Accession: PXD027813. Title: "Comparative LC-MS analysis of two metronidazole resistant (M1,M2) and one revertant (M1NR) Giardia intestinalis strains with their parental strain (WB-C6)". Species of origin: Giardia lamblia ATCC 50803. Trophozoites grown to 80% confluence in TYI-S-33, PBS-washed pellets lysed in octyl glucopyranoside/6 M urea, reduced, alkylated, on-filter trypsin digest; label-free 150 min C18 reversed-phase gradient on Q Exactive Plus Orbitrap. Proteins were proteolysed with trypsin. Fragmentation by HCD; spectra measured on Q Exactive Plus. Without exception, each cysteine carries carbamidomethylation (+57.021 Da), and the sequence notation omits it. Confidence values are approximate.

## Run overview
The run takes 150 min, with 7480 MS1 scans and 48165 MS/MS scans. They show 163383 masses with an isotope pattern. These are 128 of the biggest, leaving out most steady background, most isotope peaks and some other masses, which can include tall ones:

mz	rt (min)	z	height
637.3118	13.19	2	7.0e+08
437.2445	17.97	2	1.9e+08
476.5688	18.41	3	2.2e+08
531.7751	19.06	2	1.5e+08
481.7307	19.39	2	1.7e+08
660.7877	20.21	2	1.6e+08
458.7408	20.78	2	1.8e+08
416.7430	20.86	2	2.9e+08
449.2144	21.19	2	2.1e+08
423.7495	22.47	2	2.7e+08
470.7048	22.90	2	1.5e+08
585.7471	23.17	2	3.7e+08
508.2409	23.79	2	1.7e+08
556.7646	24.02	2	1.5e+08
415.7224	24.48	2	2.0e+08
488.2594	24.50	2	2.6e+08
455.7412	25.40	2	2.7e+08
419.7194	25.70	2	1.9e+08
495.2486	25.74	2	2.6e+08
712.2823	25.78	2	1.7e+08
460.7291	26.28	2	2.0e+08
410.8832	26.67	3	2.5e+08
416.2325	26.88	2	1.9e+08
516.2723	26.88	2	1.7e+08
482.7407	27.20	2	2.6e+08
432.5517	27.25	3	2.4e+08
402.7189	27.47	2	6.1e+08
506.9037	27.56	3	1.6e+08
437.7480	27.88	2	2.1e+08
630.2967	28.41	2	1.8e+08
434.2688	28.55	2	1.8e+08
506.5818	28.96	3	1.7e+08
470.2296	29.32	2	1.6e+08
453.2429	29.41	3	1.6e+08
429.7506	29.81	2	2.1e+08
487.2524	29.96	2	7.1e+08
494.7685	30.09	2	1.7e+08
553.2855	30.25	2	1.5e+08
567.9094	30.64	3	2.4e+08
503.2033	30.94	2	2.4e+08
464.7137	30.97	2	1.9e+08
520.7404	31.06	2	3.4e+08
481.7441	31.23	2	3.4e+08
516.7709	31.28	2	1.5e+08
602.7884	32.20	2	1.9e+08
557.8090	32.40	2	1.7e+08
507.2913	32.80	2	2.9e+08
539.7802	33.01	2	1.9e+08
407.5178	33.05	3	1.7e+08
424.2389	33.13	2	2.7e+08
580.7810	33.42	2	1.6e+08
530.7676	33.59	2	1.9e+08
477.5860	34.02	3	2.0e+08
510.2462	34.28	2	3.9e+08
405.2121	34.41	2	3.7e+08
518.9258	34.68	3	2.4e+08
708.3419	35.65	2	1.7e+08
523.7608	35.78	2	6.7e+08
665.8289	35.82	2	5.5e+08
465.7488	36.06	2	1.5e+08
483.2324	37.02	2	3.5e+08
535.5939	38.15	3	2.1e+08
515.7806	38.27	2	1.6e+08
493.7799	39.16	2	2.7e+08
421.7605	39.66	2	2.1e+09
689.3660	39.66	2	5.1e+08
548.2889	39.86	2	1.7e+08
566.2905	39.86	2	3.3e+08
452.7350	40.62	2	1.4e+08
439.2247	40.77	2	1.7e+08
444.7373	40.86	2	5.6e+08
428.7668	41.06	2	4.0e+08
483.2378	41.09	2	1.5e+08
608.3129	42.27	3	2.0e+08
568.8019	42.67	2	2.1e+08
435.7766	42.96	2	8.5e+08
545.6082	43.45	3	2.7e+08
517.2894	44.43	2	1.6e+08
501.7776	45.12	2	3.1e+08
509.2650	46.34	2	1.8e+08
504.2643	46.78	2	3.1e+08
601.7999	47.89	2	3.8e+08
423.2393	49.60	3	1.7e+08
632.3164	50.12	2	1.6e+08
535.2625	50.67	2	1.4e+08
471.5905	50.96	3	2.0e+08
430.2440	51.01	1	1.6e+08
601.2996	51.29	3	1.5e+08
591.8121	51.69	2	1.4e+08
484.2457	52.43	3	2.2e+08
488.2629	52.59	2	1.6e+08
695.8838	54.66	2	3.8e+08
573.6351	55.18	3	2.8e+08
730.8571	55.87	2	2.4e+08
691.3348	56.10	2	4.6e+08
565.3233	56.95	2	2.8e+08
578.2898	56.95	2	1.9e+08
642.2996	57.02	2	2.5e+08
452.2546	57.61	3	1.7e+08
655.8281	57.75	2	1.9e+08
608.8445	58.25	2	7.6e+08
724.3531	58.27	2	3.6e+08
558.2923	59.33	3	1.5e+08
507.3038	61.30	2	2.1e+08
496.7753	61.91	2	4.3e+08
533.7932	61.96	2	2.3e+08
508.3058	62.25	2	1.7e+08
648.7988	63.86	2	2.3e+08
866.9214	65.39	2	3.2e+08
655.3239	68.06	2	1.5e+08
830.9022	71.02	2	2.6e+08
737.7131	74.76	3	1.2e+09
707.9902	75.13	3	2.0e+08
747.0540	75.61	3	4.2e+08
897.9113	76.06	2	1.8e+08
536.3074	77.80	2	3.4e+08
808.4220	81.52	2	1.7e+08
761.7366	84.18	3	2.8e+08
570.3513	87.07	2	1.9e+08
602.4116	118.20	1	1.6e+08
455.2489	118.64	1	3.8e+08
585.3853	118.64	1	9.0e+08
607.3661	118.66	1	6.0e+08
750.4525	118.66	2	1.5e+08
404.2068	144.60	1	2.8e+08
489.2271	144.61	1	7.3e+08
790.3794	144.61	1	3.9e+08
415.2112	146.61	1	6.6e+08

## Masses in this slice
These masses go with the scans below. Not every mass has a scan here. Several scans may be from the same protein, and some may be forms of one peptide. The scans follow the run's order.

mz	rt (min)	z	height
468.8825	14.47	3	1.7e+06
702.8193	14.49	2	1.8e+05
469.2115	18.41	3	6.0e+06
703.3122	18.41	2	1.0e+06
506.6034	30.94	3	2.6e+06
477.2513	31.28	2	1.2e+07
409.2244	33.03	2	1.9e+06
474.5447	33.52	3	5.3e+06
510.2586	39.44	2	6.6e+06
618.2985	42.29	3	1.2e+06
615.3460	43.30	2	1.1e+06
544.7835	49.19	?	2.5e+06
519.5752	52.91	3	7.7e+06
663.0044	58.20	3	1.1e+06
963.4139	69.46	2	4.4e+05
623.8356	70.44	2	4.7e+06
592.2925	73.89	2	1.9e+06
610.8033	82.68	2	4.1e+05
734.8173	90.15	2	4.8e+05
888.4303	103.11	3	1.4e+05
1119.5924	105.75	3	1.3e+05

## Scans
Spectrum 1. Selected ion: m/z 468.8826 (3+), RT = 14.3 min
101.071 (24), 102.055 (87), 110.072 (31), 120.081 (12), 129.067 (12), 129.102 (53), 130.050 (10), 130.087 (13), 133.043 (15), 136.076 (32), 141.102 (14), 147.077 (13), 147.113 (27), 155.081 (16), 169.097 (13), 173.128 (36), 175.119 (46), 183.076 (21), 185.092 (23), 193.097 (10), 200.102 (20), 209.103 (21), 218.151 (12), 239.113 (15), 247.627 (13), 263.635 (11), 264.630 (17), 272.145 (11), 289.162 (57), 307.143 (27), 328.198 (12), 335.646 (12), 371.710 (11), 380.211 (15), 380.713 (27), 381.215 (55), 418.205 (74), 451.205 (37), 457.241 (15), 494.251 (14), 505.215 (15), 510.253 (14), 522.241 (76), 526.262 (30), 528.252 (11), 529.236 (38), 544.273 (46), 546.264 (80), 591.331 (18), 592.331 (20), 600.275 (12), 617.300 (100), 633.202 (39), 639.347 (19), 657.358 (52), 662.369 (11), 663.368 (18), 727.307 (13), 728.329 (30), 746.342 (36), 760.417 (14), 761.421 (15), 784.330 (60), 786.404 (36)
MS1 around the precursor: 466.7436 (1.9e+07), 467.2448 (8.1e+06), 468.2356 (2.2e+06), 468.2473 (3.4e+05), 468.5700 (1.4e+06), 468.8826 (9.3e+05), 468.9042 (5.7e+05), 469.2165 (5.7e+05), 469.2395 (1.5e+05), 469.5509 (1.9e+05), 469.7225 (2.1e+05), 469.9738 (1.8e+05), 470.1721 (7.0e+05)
Top hit: AHANGAVGGCEYAK [99%]
Protein: Uncharacterized protein (GL50803_004852, A8BTN1)
Peak annotations:
| m/z | ion |
|---|---|
| 147.113 | y1+ |
| 218.151 | y2+ |
| 381.215 | y3+ |
| 510.253 | y4+ |
| 335.646 | y5++ |
| 727.307 | y6+ |
| 784.330 | y7+ |
| 209.103 | b2+ |
| 451.205 | b5+ |
| 522.241 | b6+ |
| 129.102 | y1-H2O+ |
| 130.087 | y1-NH3+ |
| 505.215 | b6-NH3+ |
| 494.251 | a6+ |
| 102.055 | imm(E) |
| 110.072 | imm(H) |
| 133.043 | imm(C(cam)) |
| 136.076 | imm(Y) |

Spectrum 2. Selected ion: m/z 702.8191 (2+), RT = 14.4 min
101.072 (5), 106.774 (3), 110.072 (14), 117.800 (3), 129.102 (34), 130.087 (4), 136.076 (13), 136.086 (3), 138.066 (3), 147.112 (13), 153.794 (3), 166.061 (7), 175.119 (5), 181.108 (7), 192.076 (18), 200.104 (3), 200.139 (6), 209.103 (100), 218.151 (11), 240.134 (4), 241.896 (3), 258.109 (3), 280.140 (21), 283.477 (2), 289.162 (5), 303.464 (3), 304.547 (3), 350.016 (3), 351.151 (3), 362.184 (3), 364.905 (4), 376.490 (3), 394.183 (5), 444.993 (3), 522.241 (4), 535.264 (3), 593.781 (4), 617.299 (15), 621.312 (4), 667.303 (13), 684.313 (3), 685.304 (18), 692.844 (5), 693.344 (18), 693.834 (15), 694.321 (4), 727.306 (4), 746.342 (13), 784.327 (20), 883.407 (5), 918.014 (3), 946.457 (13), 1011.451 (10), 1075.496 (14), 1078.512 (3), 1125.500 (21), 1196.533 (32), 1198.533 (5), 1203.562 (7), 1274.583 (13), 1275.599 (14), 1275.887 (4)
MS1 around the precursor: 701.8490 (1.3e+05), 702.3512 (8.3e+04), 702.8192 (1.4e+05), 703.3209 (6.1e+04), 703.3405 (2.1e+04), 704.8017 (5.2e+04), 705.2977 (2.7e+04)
Same neutral mass as scan 1, at another charge and at about the same time. The peaks in common include that scan's b2+, b6+, y1+, y2+, y6+ and y7+.
Top hit: AHANGAVGGCEYAK [99%]
Protein: Uncharacterized protein (GL50803_004852, A8BTN1)
Peak annotations:
| m/z | ion |
|---|---|
| 147.112 | y1+ |
| 218.151 | y2+ |
| 727.306 | y6+ |
| 784.327 | y7+ |
| 883.407 | y8+ |
| 1011.451 | y10+ |
| 1125.500 | y11+ |
| 1196.533 | y12+ |
| 667.303 | y13++ |
| 209.103 | b2+ |
| 280.140 | b3+ |
| 394.183 | b4+ |
| 522.241 | b6+ |
| 621.312 | b7+ |
| 129.102 | y1-H2O+ |
| 130.087 | y1-NH3+ |
| 181.108 | a2+ |
| 110.072 | imm(H) |
| 136.076 | imm(Y) |
Another precursor seems to contribute: KAQESLEAQENR, 2+, precursor 701.85. Ions: y1+ 175.119, b2+ 200.139, y2+ 289.162, y5+ 617.299, y6+ 746.342, y8+ 946.457, y9+ 1075.496, y10+ 1203.562

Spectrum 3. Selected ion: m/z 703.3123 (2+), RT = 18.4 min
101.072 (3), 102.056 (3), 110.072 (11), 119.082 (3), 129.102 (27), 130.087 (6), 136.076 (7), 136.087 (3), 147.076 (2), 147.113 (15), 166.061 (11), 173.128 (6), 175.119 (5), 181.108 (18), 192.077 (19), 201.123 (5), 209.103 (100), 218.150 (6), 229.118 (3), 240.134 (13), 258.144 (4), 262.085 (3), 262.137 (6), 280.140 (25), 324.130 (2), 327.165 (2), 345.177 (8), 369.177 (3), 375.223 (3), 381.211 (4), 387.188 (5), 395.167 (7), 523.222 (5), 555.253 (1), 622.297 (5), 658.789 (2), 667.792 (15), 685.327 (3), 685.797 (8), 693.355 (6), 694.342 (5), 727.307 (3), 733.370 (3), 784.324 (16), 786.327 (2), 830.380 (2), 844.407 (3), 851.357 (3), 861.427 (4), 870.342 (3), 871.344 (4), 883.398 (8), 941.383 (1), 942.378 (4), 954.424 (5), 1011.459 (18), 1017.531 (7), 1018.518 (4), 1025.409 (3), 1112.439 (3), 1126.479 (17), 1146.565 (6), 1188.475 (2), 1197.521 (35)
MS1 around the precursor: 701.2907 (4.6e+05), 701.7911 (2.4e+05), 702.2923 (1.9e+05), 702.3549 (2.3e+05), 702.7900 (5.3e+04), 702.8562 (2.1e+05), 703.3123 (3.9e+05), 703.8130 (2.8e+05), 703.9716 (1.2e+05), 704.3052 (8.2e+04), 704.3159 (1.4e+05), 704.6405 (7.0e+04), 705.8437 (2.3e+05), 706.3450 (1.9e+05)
Top hit: AHADGAVGGCEYAK [99%]
Protein: Uncharacterized protein (GL50803_004852, A8BTN1) (or a close relative)
Peak annotations:
| m/z | ion |
|---|---|
| 147.113 | y1+ |
| 218.150 | y2+ |
| 381.211 | y3+ |
| 727.307 | y6+ |
| 784.324 | y7+ |
| 883.398 | y8+ |
| 1011.459 | y10+ |
| 1126.479 | y11+ |
| 1197.521 | y12+ |
| 667.792 | y13++ |
| 209.103 | b2+ |
| 280.140 | b3+ |
| 395.167 | b4+ |
| 523.222 | b6+ |
| 622.297 | b7+ |
| 1025.409 | b11+ |
| 1188.475 | b12+ |
| 129.102 | y1-H2O+ |
| 130.087 | y1-NH3+ |
| 201.123 | y2-NH3+ |
| 658.789 | y13-H2O++ |
| 181.108 | a2+ |
| 324.130 | int HAD |
| 102.056 | imm(E) |
| 110.072 | imm(H) |
| 136.076 | imm(Y) |
Another precursor seems to contribute: EKEGVQTEQIDK, 2+, precursor 702.36. Ions: b2+ 258.144, y2+ 262.137, y3+ 375.223, b3+ 387.188, y6+ 733.370, y7+ 861.427, y10+ 1146.565

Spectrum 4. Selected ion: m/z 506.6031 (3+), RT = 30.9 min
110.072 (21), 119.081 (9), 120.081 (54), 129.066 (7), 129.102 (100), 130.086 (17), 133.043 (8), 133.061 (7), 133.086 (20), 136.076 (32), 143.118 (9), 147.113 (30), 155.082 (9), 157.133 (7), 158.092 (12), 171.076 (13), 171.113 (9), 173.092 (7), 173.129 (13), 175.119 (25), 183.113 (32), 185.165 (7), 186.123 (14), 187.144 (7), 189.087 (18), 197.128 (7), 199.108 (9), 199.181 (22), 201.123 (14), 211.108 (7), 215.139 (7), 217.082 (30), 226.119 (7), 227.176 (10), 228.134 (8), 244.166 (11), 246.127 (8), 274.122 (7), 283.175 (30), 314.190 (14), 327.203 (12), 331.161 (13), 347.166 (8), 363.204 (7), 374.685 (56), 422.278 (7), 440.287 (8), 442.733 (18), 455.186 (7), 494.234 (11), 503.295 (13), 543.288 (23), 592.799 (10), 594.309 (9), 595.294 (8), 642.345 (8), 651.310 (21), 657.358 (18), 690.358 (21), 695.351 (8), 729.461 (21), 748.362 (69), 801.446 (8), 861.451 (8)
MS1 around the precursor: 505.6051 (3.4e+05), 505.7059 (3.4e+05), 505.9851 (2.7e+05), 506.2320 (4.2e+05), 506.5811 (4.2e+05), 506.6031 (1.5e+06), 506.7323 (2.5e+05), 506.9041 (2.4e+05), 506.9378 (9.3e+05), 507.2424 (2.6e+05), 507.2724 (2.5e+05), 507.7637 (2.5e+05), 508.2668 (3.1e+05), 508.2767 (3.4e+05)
Top hit: KSDPTKLPGGENFK [90%]
Protein: Uncharacterized protein (GL50803_004852, A8BTN1)
Peak annotations:
| m/z | ion |
|---|---|
| 147.113 | y1+ |
| 651.310 | y6+ |
| 748.362 | y7+ |
| 374.685 | y7++ |
| 861.451 | y8+ |
| 695.351 | y13++ |
| 331.161 | b3+ |
| 657.358 | b6+ |
| 129.102 | y1-H2O+ |
| 130.086 | y1-NH3+ |
| 199.108 | b2-NH3+ |
| 327.203 | int PTK |
| 440.287 | int PTKL |
| 455.186 | int PGGEN |
| 120.081 | imm(F) |

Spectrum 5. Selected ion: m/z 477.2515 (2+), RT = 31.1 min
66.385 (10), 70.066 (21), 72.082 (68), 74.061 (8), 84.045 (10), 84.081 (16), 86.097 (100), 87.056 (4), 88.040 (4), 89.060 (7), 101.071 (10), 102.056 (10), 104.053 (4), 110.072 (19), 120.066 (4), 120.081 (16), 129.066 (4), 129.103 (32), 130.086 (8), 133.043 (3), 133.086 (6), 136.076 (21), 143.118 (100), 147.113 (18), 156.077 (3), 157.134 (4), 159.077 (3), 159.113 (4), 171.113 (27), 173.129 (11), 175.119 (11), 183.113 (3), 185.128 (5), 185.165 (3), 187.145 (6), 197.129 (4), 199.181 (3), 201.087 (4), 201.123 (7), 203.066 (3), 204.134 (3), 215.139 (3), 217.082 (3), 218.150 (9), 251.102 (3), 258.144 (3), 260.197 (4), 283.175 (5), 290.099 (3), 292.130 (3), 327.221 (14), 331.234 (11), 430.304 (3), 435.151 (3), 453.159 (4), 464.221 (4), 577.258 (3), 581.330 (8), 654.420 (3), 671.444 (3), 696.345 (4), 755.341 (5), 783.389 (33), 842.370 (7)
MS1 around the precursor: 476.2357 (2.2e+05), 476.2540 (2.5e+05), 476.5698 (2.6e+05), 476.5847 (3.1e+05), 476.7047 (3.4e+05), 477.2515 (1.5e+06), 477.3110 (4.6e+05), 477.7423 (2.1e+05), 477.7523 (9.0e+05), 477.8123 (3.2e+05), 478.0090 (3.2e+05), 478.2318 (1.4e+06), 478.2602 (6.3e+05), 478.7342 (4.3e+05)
Top hit: AVSDSYLAK [99%]
Protein: Uncharacterized protein (GL50803_004852, A8BTN1)
Peak annotations:
| m/z | ion |
|---|---|
| 147.113 | y1+ |
| 218.150 | y2+ |
| 331.234 | y3+ |
| 581.330 | y5+ |
| 783.389 | y7+ |
| 171.113 | b2+ |
| 258.144 | b3+ |
| 129.103 | y1-H2O+ |
| 130.086 | y1-NH3+ |
| 201.123 | y2-NH3+ |
| 143.118 | a2+ |
| 157.134 | int LA-CO |
| 185.128 | int LA |
| 203.066 | int SD |
| 251.102 | int SY |
| 290.099 | int SDS |
| 453.159 | int SDSY |
| 72.082 | imm(V) |
| 84.081 | imm(K-NH3) |
| 86.097 | imm(L/I) |
| 88.040 | imm(D) |
| 136.076 | imm(Y) |

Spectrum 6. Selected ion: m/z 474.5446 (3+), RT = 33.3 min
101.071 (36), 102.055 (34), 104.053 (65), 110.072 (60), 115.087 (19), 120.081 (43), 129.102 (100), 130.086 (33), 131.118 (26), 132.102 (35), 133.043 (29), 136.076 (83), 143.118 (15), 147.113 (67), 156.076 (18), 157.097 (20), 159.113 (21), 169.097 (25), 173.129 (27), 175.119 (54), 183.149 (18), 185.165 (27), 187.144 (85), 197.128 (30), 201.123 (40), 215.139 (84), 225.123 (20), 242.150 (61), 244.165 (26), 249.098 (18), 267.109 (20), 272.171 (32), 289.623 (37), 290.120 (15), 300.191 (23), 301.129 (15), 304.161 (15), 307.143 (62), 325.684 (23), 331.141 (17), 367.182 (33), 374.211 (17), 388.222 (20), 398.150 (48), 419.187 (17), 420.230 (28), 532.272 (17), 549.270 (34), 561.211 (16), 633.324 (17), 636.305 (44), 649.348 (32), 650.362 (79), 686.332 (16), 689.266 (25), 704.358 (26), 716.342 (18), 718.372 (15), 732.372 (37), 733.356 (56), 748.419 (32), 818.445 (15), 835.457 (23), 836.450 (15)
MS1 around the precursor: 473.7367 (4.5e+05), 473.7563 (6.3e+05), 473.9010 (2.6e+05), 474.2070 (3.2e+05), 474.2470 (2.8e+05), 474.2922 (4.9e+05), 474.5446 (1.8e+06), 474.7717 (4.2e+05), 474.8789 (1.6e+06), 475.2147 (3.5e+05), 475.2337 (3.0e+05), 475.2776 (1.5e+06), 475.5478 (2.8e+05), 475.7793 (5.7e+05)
Top hit: MEHYQPSELCK [99%]
Protein: Uncharacterized protein (GL50803_004852, A8BTN1)
Peak annotations:
| m/z | ion |
|---|---|
| 147.113 | y1+ |
| 307.143 | y2+ |
| 420.230 | y3+ |
| 549.270 | y4+ |
| 636.305 | y5+ |
| 733.356 | y6+ |
| 367.182 | y6++ |
| 398.150 | b3+ |
| 561.211 | b4+ |
| 689.266 | b5+ |
| 129.102 | y1-H2O+ |
| 130.086 | y1-NH3+ |
| 290.120 | y2-NH3+ |
| 101.071 | imm(Q) |
| 102.055 | imm(E) |
| 104.053 | imm(M) |
| 110.072 | imm(H) |
| 133.043 | imm(C(cam)) |
| 136.076 | imm(Y) |

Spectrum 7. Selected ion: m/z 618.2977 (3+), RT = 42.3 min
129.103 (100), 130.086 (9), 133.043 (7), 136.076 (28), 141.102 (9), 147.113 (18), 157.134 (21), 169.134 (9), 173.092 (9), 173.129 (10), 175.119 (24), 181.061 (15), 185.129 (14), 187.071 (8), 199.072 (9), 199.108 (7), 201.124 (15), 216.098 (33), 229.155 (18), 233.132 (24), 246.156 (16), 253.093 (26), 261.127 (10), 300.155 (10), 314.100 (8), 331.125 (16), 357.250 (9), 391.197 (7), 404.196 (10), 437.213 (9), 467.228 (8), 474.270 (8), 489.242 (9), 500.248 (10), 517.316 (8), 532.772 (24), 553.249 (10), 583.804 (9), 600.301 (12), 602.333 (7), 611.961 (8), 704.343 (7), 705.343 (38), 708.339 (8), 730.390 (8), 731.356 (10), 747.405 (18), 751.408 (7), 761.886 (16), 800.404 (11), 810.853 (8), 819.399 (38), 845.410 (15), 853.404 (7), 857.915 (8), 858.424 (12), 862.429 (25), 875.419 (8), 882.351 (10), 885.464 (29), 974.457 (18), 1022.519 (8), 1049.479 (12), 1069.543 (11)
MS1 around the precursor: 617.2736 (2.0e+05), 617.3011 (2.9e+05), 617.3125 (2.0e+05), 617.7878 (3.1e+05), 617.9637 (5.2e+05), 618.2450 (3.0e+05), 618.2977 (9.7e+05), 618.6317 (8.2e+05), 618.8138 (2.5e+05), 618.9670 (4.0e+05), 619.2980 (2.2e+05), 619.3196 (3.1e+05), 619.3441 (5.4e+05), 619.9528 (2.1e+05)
Top hit: SQDLGCGLHPDRLPCK [90%]
Protein: Uncharacterized protein (GL50803_004852, A8BTN1)
Peak annotations:
| m/z | ion |
|---|---|
| 147.113 | y1+ |
| 404.196 | y3+ |
| 885.464 | y7+ |
| 1022.519 | y8+ |
| 705.343 | y12++ |
| 761.886 | y13++ |
| 819.399 | y14++ |
| 216.098 | b2+ |
| 331.125 | b3+ |
| 129.103 | y1-H2O+ |
| 130.086 | y1-NH3+ |
| 199.072 | b2-NH3+ |
| 314.100 | b3-NH3+ |
| 133.043 | imm(C(cam)) |

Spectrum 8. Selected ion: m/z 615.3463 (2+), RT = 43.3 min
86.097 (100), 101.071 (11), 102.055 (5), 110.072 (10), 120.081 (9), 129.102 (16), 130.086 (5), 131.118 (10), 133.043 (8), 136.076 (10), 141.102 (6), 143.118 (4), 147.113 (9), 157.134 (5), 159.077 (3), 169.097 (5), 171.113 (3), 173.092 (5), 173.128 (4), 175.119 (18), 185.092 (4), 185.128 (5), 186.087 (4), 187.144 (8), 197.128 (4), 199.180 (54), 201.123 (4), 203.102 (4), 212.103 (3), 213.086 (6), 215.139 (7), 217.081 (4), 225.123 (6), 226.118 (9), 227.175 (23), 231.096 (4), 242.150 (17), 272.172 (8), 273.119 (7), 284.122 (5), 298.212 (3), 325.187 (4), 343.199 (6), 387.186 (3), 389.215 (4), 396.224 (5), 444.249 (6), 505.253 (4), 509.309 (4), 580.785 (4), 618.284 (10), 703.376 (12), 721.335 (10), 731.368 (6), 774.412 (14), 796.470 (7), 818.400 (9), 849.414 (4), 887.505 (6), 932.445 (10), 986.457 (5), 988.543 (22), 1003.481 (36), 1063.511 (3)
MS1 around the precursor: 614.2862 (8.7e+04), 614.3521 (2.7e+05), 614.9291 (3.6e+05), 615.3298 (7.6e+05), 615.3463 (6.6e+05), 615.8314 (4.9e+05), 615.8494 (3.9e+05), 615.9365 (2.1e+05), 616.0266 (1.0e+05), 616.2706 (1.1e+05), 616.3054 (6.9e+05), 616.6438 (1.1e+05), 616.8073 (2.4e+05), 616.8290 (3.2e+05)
Top hit: LQTLASSTGVPR [99%]
Protein: Uncharacterized protein (GL50803_004852, A8BTN1)
Peak annotations:
| m/z | ion |
|---|---|
| 175.119 | y1+ |
| 272.172 | y2+ |
| 703.376 | y7+ |
| 774.412 | y8+ |
| 444.249 | y9++ |
| 988.543 | y10+ |
| 242.150 | b2+ |
| 343.199 | b3+ |
| 225.123 | b2-NH3+ |
| 325.187 | b3-H2O+ |
| 509.309 | b5-H2O+ |
| 86.097 | imm(L/I) |
| 101.071 | imm(Q) |

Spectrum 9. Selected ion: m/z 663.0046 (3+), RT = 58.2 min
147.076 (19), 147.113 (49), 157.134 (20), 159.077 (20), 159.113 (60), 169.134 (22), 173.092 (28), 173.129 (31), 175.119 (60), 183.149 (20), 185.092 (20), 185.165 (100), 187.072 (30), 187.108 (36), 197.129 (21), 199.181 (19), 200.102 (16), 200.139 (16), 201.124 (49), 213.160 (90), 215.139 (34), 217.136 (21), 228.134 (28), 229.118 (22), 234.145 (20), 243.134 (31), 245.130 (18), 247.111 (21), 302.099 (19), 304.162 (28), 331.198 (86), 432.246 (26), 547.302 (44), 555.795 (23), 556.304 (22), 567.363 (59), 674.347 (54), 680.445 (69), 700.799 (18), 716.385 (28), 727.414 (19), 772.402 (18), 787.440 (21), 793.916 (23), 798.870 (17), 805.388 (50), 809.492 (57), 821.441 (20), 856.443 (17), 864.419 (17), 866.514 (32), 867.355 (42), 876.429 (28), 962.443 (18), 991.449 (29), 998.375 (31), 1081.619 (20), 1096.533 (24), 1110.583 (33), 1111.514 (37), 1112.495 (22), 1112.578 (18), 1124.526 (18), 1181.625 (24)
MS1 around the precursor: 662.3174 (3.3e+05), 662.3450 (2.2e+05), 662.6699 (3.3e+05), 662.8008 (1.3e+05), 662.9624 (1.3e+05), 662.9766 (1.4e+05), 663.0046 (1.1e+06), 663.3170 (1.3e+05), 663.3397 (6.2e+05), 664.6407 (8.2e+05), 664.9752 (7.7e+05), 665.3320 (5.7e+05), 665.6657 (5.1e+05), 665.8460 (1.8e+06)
Top hit: RPISLLEGEDAMNQTPSK via the M+1 peak [99%]
Protein: Uncharacterized protein (GL50803_0010136, A8BDB8)
Peak annotations:
| m/z | ion |
|---|---|
| 147.113 | y1+ |
| 234.145 | y2+ |
| 331.198 | y3+ |
| 432.246 | y4+ |
| 674.347 | y6+ |
| 805.388 | y7+ |
| 876.429 | y8+ |
| 991.449 | y9+ |
| 567.363 | b5+ |
| 680.445 | b6+ |
| 809.492 | b7+ |
| 866.514 | b8+ |
| 1110.583 | b10+ |
| 555.795 | b10++ |
| 1181.625 | b11+ |
| 175.119 | b3-H2O++ |
| 302.099 | int GED |

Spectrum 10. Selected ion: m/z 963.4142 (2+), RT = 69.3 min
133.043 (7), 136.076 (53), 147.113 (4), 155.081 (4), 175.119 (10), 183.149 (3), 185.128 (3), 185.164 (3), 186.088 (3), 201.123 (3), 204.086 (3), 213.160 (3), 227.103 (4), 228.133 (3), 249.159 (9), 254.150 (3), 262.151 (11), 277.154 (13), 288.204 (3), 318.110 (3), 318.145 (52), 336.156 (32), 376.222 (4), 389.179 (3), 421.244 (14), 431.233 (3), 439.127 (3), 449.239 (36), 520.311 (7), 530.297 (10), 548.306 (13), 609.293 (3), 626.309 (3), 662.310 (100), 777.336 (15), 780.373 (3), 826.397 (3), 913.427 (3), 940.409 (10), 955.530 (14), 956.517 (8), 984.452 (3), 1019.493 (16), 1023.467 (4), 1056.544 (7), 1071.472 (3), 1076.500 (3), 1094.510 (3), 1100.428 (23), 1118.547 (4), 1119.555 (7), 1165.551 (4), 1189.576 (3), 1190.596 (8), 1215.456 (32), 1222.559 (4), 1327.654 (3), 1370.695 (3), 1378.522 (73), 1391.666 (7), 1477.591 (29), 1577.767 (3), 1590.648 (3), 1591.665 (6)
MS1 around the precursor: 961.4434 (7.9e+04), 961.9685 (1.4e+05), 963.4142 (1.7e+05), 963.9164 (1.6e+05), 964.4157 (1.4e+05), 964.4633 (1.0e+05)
Top hit: ATYLVYDCYDPSSESR [99%]
Protein: Uncharacterized protein (GL50803_003951, A8BAV5)
Peak annotations:
| m/z | ion |
|---|---|
| 175.119 | y1+ |
| 262.151 | y2+ |
| 662.310 | y6+ |
| 777.336 | y7+ |
| 1100.428 | y9+ |
| 1215.456 | y10+ |
| 1378.522 | y11+ |
| 1477.591 | y12+ |
| 336.156 | b3+ |
| 449.239 | b4+ |
| 548.306 | b5+ |
| 826.397 | b7+ |
| 155.081 | b2-H2O+ |
| 318.145 | b3-H2O+ |
| 431.233 | b4-H2O+ |
| 530.297 | b5-H2O+ |
| 421.244 | a4+ |
| 520.311 | a5+ |
| 185.164 | int LV-CO |
| 213.160 | int LV |
| 249.159 | int YL-CO |
| 277.154 | int YL |
| 376.222 | int YLV |
| 439.127 | int YDC |
| 133.043 | imm(C(cam)) |
| 136.076 | imm(Y) |

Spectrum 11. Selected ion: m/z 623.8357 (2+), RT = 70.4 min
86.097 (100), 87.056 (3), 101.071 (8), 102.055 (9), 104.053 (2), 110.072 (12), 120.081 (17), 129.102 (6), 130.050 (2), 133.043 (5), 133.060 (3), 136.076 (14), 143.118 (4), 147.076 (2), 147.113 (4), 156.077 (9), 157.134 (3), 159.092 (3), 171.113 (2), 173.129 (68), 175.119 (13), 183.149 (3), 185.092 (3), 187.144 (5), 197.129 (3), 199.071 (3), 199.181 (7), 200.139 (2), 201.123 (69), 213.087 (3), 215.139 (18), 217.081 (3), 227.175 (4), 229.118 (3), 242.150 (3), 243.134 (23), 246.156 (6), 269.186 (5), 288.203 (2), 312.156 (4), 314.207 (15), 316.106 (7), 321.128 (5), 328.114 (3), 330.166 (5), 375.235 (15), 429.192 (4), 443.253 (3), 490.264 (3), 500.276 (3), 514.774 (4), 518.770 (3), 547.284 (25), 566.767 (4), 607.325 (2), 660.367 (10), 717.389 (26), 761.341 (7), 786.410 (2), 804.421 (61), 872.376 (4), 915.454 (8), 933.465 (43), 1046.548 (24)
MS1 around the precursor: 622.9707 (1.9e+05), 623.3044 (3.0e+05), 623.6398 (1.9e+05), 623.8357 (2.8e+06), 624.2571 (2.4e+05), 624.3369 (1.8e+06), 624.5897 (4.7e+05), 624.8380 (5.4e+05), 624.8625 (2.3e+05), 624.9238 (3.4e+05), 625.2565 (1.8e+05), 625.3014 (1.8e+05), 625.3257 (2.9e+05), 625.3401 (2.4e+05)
Top hit: SLLESGLGDSLR [99%]
Protein: Uncharacterized protein (GL50803_004852, A8BTN1)
Peak annotations:
| m/z | ion |
|---|---|
| 175.119 | y1+ |
| 288.203 | y2+ |
| 375.235 | y3+ |
| 490.264 | y4+ |
| 547.284 | y5+ |
| 660.367 | y6+ |
| 717.389 | y7+ |
| 804.421 | y8+ |
| 933.465 | y9+ |
| 1046.548 | y10+ |
| 201.123 | b2+ |
| 314.207 | b3+ |
| 443.253 | b4+ |
| 786.410 | y8-H2O+ |
| 915.454 | y9-H2O+ |
| 514.774 | y10-H2O++ |
| 173.129 | a2+ |
| 143.118 | int GL-CO |
| 171.113 | int GL |
| 199.071 | int ES-H2O |
| 199.181 | int LL-CO |
| 215.139 | int LE-CO |
| 217.081 | int ES |
| 227.175 | int LL |
| 243.134 | int LE |
| 312.156 | int LES-H2O |
| 330.166 | int LES |
| 86.097 | imm(L/I) |
| 102.055 | imm(E) |

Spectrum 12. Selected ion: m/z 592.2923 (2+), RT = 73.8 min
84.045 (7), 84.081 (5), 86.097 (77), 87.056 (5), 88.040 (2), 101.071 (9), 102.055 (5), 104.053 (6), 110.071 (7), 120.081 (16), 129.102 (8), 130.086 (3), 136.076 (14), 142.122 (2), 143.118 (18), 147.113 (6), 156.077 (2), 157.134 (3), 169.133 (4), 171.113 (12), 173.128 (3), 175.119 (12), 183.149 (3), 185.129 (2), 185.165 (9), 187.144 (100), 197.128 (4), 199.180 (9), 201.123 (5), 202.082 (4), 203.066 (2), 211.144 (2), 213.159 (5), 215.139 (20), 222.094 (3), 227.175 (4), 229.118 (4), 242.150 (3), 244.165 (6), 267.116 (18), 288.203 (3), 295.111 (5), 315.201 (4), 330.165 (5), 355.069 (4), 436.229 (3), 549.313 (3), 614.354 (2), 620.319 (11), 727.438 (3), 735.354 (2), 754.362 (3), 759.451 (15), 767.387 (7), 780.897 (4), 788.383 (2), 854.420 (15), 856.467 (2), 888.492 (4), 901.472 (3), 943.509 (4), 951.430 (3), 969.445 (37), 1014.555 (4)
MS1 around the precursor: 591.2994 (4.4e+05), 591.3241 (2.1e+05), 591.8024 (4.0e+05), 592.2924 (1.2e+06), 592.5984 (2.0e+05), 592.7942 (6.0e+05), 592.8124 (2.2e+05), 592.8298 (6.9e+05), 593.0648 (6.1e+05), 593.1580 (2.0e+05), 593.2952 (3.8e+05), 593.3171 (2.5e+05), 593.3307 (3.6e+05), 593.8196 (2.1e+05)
Top hit: TLDSFSNMLR [99%]
Protein: Uncharacterized protein (GL50803_00137603, A0A644FBM3)
Peak annotations:
| m/z | ion |
|---|---|
| 175.119 | y1+ |
| 288.203 | y2+ |
| 620.319 | y5+ |
| 767.387 | y6+ |
| 854.420 | y7+ |
| 969.445 | y8+ |
| 215.139 | b2+ |
| 330.165 | b3+ |
| 951.430 | y8-H2O+ |
| 197.128 | b2-H2O+ |
| 187.144 | a2+ |
| 201.123 | int LD-CO |
| 202.082 | int SN |
| 203.066 | int DS |
| 229.118 | int LD |
| 86.097 | imm(L/I) |
| 87.056 | imm(N) |
| 88.040 | imm(D) |
| 104.053 | imm(M) |
| 120.081 | imm(F) |

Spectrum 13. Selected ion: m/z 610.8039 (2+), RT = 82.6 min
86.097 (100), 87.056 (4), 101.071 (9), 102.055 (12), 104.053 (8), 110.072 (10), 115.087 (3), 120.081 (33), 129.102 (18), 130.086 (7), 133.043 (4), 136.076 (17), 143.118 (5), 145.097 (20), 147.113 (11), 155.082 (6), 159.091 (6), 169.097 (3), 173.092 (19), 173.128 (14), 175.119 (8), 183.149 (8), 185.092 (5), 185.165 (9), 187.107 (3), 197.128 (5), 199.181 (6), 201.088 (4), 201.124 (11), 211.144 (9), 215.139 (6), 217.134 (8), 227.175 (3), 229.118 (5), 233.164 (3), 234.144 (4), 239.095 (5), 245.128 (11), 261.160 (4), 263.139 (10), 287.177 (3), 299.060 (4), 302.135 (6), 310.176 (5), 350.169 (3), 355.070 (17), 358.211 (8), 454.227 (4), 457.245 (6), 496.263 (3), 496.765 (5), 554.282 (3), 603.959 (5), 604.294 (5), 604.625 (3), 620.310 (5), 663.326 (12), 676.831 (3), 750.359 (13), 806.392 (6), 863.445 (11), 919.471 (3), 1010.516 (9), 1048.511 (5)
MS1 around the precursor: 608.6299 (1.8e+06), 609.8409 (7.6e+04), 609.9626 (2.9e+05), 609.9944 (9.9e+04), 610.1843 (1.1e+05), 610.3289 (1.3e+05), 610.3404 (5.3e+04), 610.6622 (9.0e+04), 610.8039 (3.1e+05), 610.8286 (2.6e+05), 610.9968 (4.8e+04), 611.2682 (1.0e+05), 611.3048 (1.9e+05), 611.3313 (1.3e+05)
Top hit: TAEIWYFYK [99%]
Protein: Uncharacterized protein (GL50803_003951, A8BAV5)
Peak annotations:
| m/z | ion |
|---|---|
| 147.113 | y1+ |
| 310.176 | y2+ |
| 457.245 | y3+ |
| 620.310 | y4+ |
| 806.392 | y5+ |
| 919.471 | y6+ |
| 1048.511 | y7+ |
| 173.092 | b2+ |
| 302.135 | b3+ |
| 129.102 | y1-H2O+ |
| 130.086 | y1-NH3+ |
| 155.082 | b2-H2O+ |
| 145.097 | a2+ |
| 201.088 | int AE |
| 86.097 | imm(L/I) |
| 102.055 | imm(E) |
| 120.081 | imm(F) |
| 136.076 | imm(Y) |
| 159.091 | imm(W) |

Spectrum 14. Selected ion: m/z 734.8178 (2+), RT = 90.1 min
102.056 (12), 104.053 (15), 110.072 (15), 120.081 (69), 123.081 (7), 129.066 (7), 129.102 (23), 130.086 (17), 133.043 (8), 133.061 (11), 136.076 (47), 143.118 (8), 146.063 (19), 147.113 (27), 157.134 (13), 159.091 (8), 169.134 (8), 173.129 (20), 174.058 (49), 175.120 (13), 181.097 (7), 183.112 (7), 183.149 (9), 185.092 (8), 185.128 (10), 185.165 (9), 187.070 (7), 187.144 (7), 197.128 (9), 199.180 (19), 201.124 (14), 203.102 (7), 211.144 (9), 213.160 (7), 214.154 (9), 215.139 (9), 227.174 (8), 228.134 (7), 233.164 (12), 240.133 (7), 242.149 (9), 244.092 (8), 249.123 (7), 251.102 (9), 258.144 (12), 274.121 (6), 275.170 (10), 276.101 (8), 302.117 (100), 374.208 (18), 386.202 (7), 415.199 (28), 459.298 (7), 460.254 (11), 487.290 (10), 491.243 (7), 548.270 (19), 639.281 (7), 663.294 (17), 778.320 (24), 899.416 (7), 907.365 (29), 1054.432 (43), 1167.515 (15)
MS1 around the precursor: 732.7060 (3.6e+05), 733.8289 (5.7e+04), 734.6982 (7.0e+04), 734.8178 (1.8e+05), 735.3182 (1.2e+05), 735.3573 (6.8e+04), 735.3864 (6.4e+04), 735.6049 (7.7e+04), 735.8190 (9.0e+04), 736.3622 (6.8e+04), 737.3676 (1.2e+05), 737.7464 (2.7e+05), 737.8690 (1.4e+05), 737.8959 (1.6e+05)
Top hit: (+42.01)-MQLFEDDGSEQK [99%]
Protein: Uncharacterized protein (GL50803_0010136, A8BDB8)
Peak annotations:
| m/z | ion |
|---|---|
| 147.113 | y1+ |
| 275.170 | y2+ |
| 491.243 | y4+ |
| 548.270 | y5+ |
| 663.294 | y6+ |
| 778.320 | y7+ |
| 907.365 | y8+ |
| 1054.432 | y9+ |
| 1167.515 | y10+ |
| 174.058 | b1+ |
| 302.117 | b2+ |
| 415.199 | b3+ |
| 129.102 | y1-H2O+ |
| 130.086 | y1-NH3+ |
| 258.144 | y2-NH3+ |
| 386.202 | y3-H2O+ |
| 639.281 | y11-H2O++ |
| 146.063 | a1+ |
| 274.121 | a2+ |
| 214.154 | int QL-CO |
| 242.149 | int QL |
| 102.056 | imm(E) |
| 104.053 | imm(M) |
| 120.081 | imm(F) |

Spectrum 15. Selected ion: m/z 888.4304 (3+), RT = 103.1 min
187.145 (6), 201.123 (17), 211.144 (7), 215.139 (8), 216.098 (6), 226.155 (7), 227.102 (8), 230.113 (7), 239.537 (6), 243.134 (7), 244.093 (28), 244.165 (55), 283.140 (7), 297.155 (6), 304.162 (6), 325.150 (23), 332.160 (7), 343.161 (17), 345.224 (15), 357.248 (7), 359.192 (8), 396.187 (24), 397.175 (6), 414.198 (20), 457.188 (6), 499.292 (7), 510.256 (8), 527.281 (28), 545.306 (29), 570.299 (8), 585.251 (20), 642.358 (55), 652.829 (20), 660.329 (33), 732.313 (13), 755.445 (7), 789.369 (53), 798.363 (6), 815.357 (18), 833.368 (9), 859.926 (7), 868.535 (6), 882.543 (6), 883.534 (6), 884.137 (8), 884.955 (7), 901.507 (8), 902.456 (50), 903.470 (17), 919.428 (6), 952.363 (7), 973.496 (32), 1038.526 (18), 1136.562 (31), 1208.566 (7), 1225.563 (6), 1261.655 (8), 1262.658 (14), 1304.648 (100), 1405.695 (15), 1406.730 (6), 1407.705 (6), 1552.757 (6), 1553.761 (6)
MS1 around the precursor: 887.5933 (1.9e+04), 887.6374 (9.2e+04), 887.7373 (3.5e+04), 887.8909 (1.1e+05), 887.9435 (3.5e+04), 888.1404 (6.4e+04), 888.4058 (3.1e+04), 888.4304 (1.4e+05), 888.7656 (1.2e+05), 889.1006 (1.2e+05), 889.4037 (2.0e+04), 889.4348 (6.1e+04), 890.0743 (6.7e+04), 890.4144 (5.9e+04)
Top hit: ENVALPETEQFTPAYALEDAEGLR [99%]
Protein: CBF/Mak21 family protein (GL50803_004257, A8BHA5)
Peak annotations:
| m/z | ion |
|---|---|
| 345.224 | y3+ |
| 545.306 | y5+ |
| 660.329 | y6+ |
| 789.369 | y7+ |
| 902.456 | y8+ |
| 973.496 | y9+ |
| 1136.562 | y10+ |
| 1304.648 | y12+ |
| 652.829 | y12++ |
| 1405.695 | y13+ |
| 1552.757 | y14+ |
| 244.093 | b2+ |
| 343.161 | b3+ |
| 414.198 | b4+ |
| 527.281 | b5+ |
| 325.150 | b3-H2O+ |
| 396.187 | b4-H2O+ |
| 397.175 | b4-NH3+ |
| 510.256 | b5-NH3+ |
| 216.098 | a2+ |
| 211.144 | int LP |
| 215.139 | int LE-CO |
| 227.102 | int PE |
| 243.134 | int LE |
| 332.160 | int PAY |
| 585.251 | int PETEQ |
| 1553.761 | y14+ 13C |

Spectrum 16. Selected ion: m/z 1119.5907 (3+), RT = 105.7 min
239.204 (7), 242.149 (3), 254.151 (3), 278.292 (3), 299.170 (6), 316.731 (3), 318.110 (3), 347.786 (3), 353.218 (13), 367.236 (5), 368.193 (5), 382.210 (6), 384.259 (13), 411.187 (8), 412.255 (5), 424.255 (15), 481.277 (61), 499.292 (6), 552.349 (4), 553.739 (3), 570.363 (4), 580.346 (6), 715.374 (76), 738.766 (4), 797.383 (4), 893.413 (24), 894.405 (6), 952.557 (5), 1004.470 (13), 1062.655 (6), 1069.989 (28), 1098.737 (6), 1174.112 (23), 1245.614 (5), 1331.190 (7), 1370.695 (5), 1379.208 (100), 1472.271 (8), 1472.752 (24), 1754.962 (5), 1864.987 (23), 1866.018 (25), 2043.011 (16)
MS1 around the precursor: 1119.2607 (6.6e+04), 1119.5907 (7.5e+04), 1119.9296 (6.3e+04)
Top hit: LAAGVSVPPTDPTFHPPVLLLLDSSDPQVESR via the M+2 peak [60%]
Protein: Uncharacterized protein (GL50803_003951, A8BAV5), if the peptide is right
Peak annotations:
| m/z | ion |
|---|---|
| 715.374 | y6+ |
| 1004.470 | y9+ |
| 1864.987 | y17+ |
| 1174.112 | y21++ |
| 1379.208 | y25++ |
| 1472.271 | y27++ |
| 412.255 | b5+ |
| 499.292 | b6+ |
| 1370.695 | y25-NH3++ |
| 481.277 | b6-H2O+ |
| 580.346 | b7-H2O+ |
| 1472.752 | b15-H2O+ |
| 384.259 | a5+ |
| 299.170 | int AAGV |
| 411.187 | int PPTD |

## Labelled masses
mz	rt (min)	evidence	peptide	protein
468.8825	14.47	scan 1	AHANGAVGGCEYAK	Uncharacterized protein (A8BTN1)
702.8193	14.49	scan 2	AHANGAVGGCEYAK	Uncharacterized protein (A8BTN1)
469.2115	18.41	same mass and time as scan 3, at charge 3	AHADGAVGGCEYAK	Uncharacterized protein (A8BTN1) (or a close relative)
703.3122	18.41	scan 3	AHADGAVGGCEYAK	Uncharacterized protein (A8BTN1) (or a close relative)
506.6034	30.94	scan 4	KSDPTKLPGGENFK	Uncharacterized protein (A8BTN1)
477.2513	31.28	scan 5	AVSDSYLAK	Uncharacterized protein (A8BTN1)
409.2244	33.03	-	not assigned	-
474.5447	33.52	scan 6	MEHYQPSELCK	Uncharacterized protein (A8BTN1)
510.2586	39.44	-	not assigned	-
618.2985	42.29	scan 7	SQDLGCGLHPDRLPCK	Uncharacterized protein (A8BTN1)
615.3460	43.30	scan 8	LQTLASSTGVPR	Uncharacterized protein (A8BTN1)
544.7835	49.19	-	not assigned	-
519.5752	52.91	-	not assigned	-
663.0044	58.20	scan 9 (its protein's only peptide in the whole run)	RPISLLEGEDAMNQTPSK via the M+1 peak	Uncharacterized protein (A8BDB8) (rests on one peptide)
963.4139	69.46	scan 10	ATYLVYDCYDPSSESR	Uncharacterized protein (A8BAV5)
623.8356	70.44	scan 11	SLLESGLGDSLR	Uncharacterized protein (A8BTN1)
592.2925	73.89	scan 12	TLDSFSNMLR	Uncharacterized protein (A0A644FBM3)
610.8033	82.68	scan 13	TAEIWYFYK	Uncharacterized protein (A8BAV5)
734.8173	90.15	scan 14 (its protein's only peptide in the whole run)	(+42.01)-MQLFEDDGSEQK	Uncharacterized protein (A8BDB8) (rests on one peptide)
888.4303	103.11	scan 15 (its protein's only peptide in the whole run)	ENVALPETEQFTPAYALEDAEGLR	CBF/Mak21 family protein (A8BHA5) (rests on one peptide)
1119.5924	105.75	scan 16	LAAGVSVPPTDPTFHPPVLLLLDSSDPQVESR via the M+2 peak (uncertain)	Uncharacterized protein (A8BAV5), if the peptide is right

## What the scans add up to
- Scans 1, 2, 3, 4, 5, 6, 7, 8 and 11: 8 peptides of Uncharacterized protein (GL50803_004852, A8BTN1). These scans cover residues 17-28, 148-161, 229-251, 293-303, 324-339 and 391-402 of its 451 residues. 1 of the peptides could also come from a close relative.
- Scans 9 and 14: 2 peptides of Uncharacterized protein (GL50803_0010136, A8BDB8). These scans cover residues 1-12 and 215-232 of its 336 residues.
- Scans 10 and 13: 2 peptides of Uncharacterized protein (GL50803_003951, A8BAV5). These scans cover residues 189-197 and 207-222 of its 275 residues. Scan 16 may belong here too.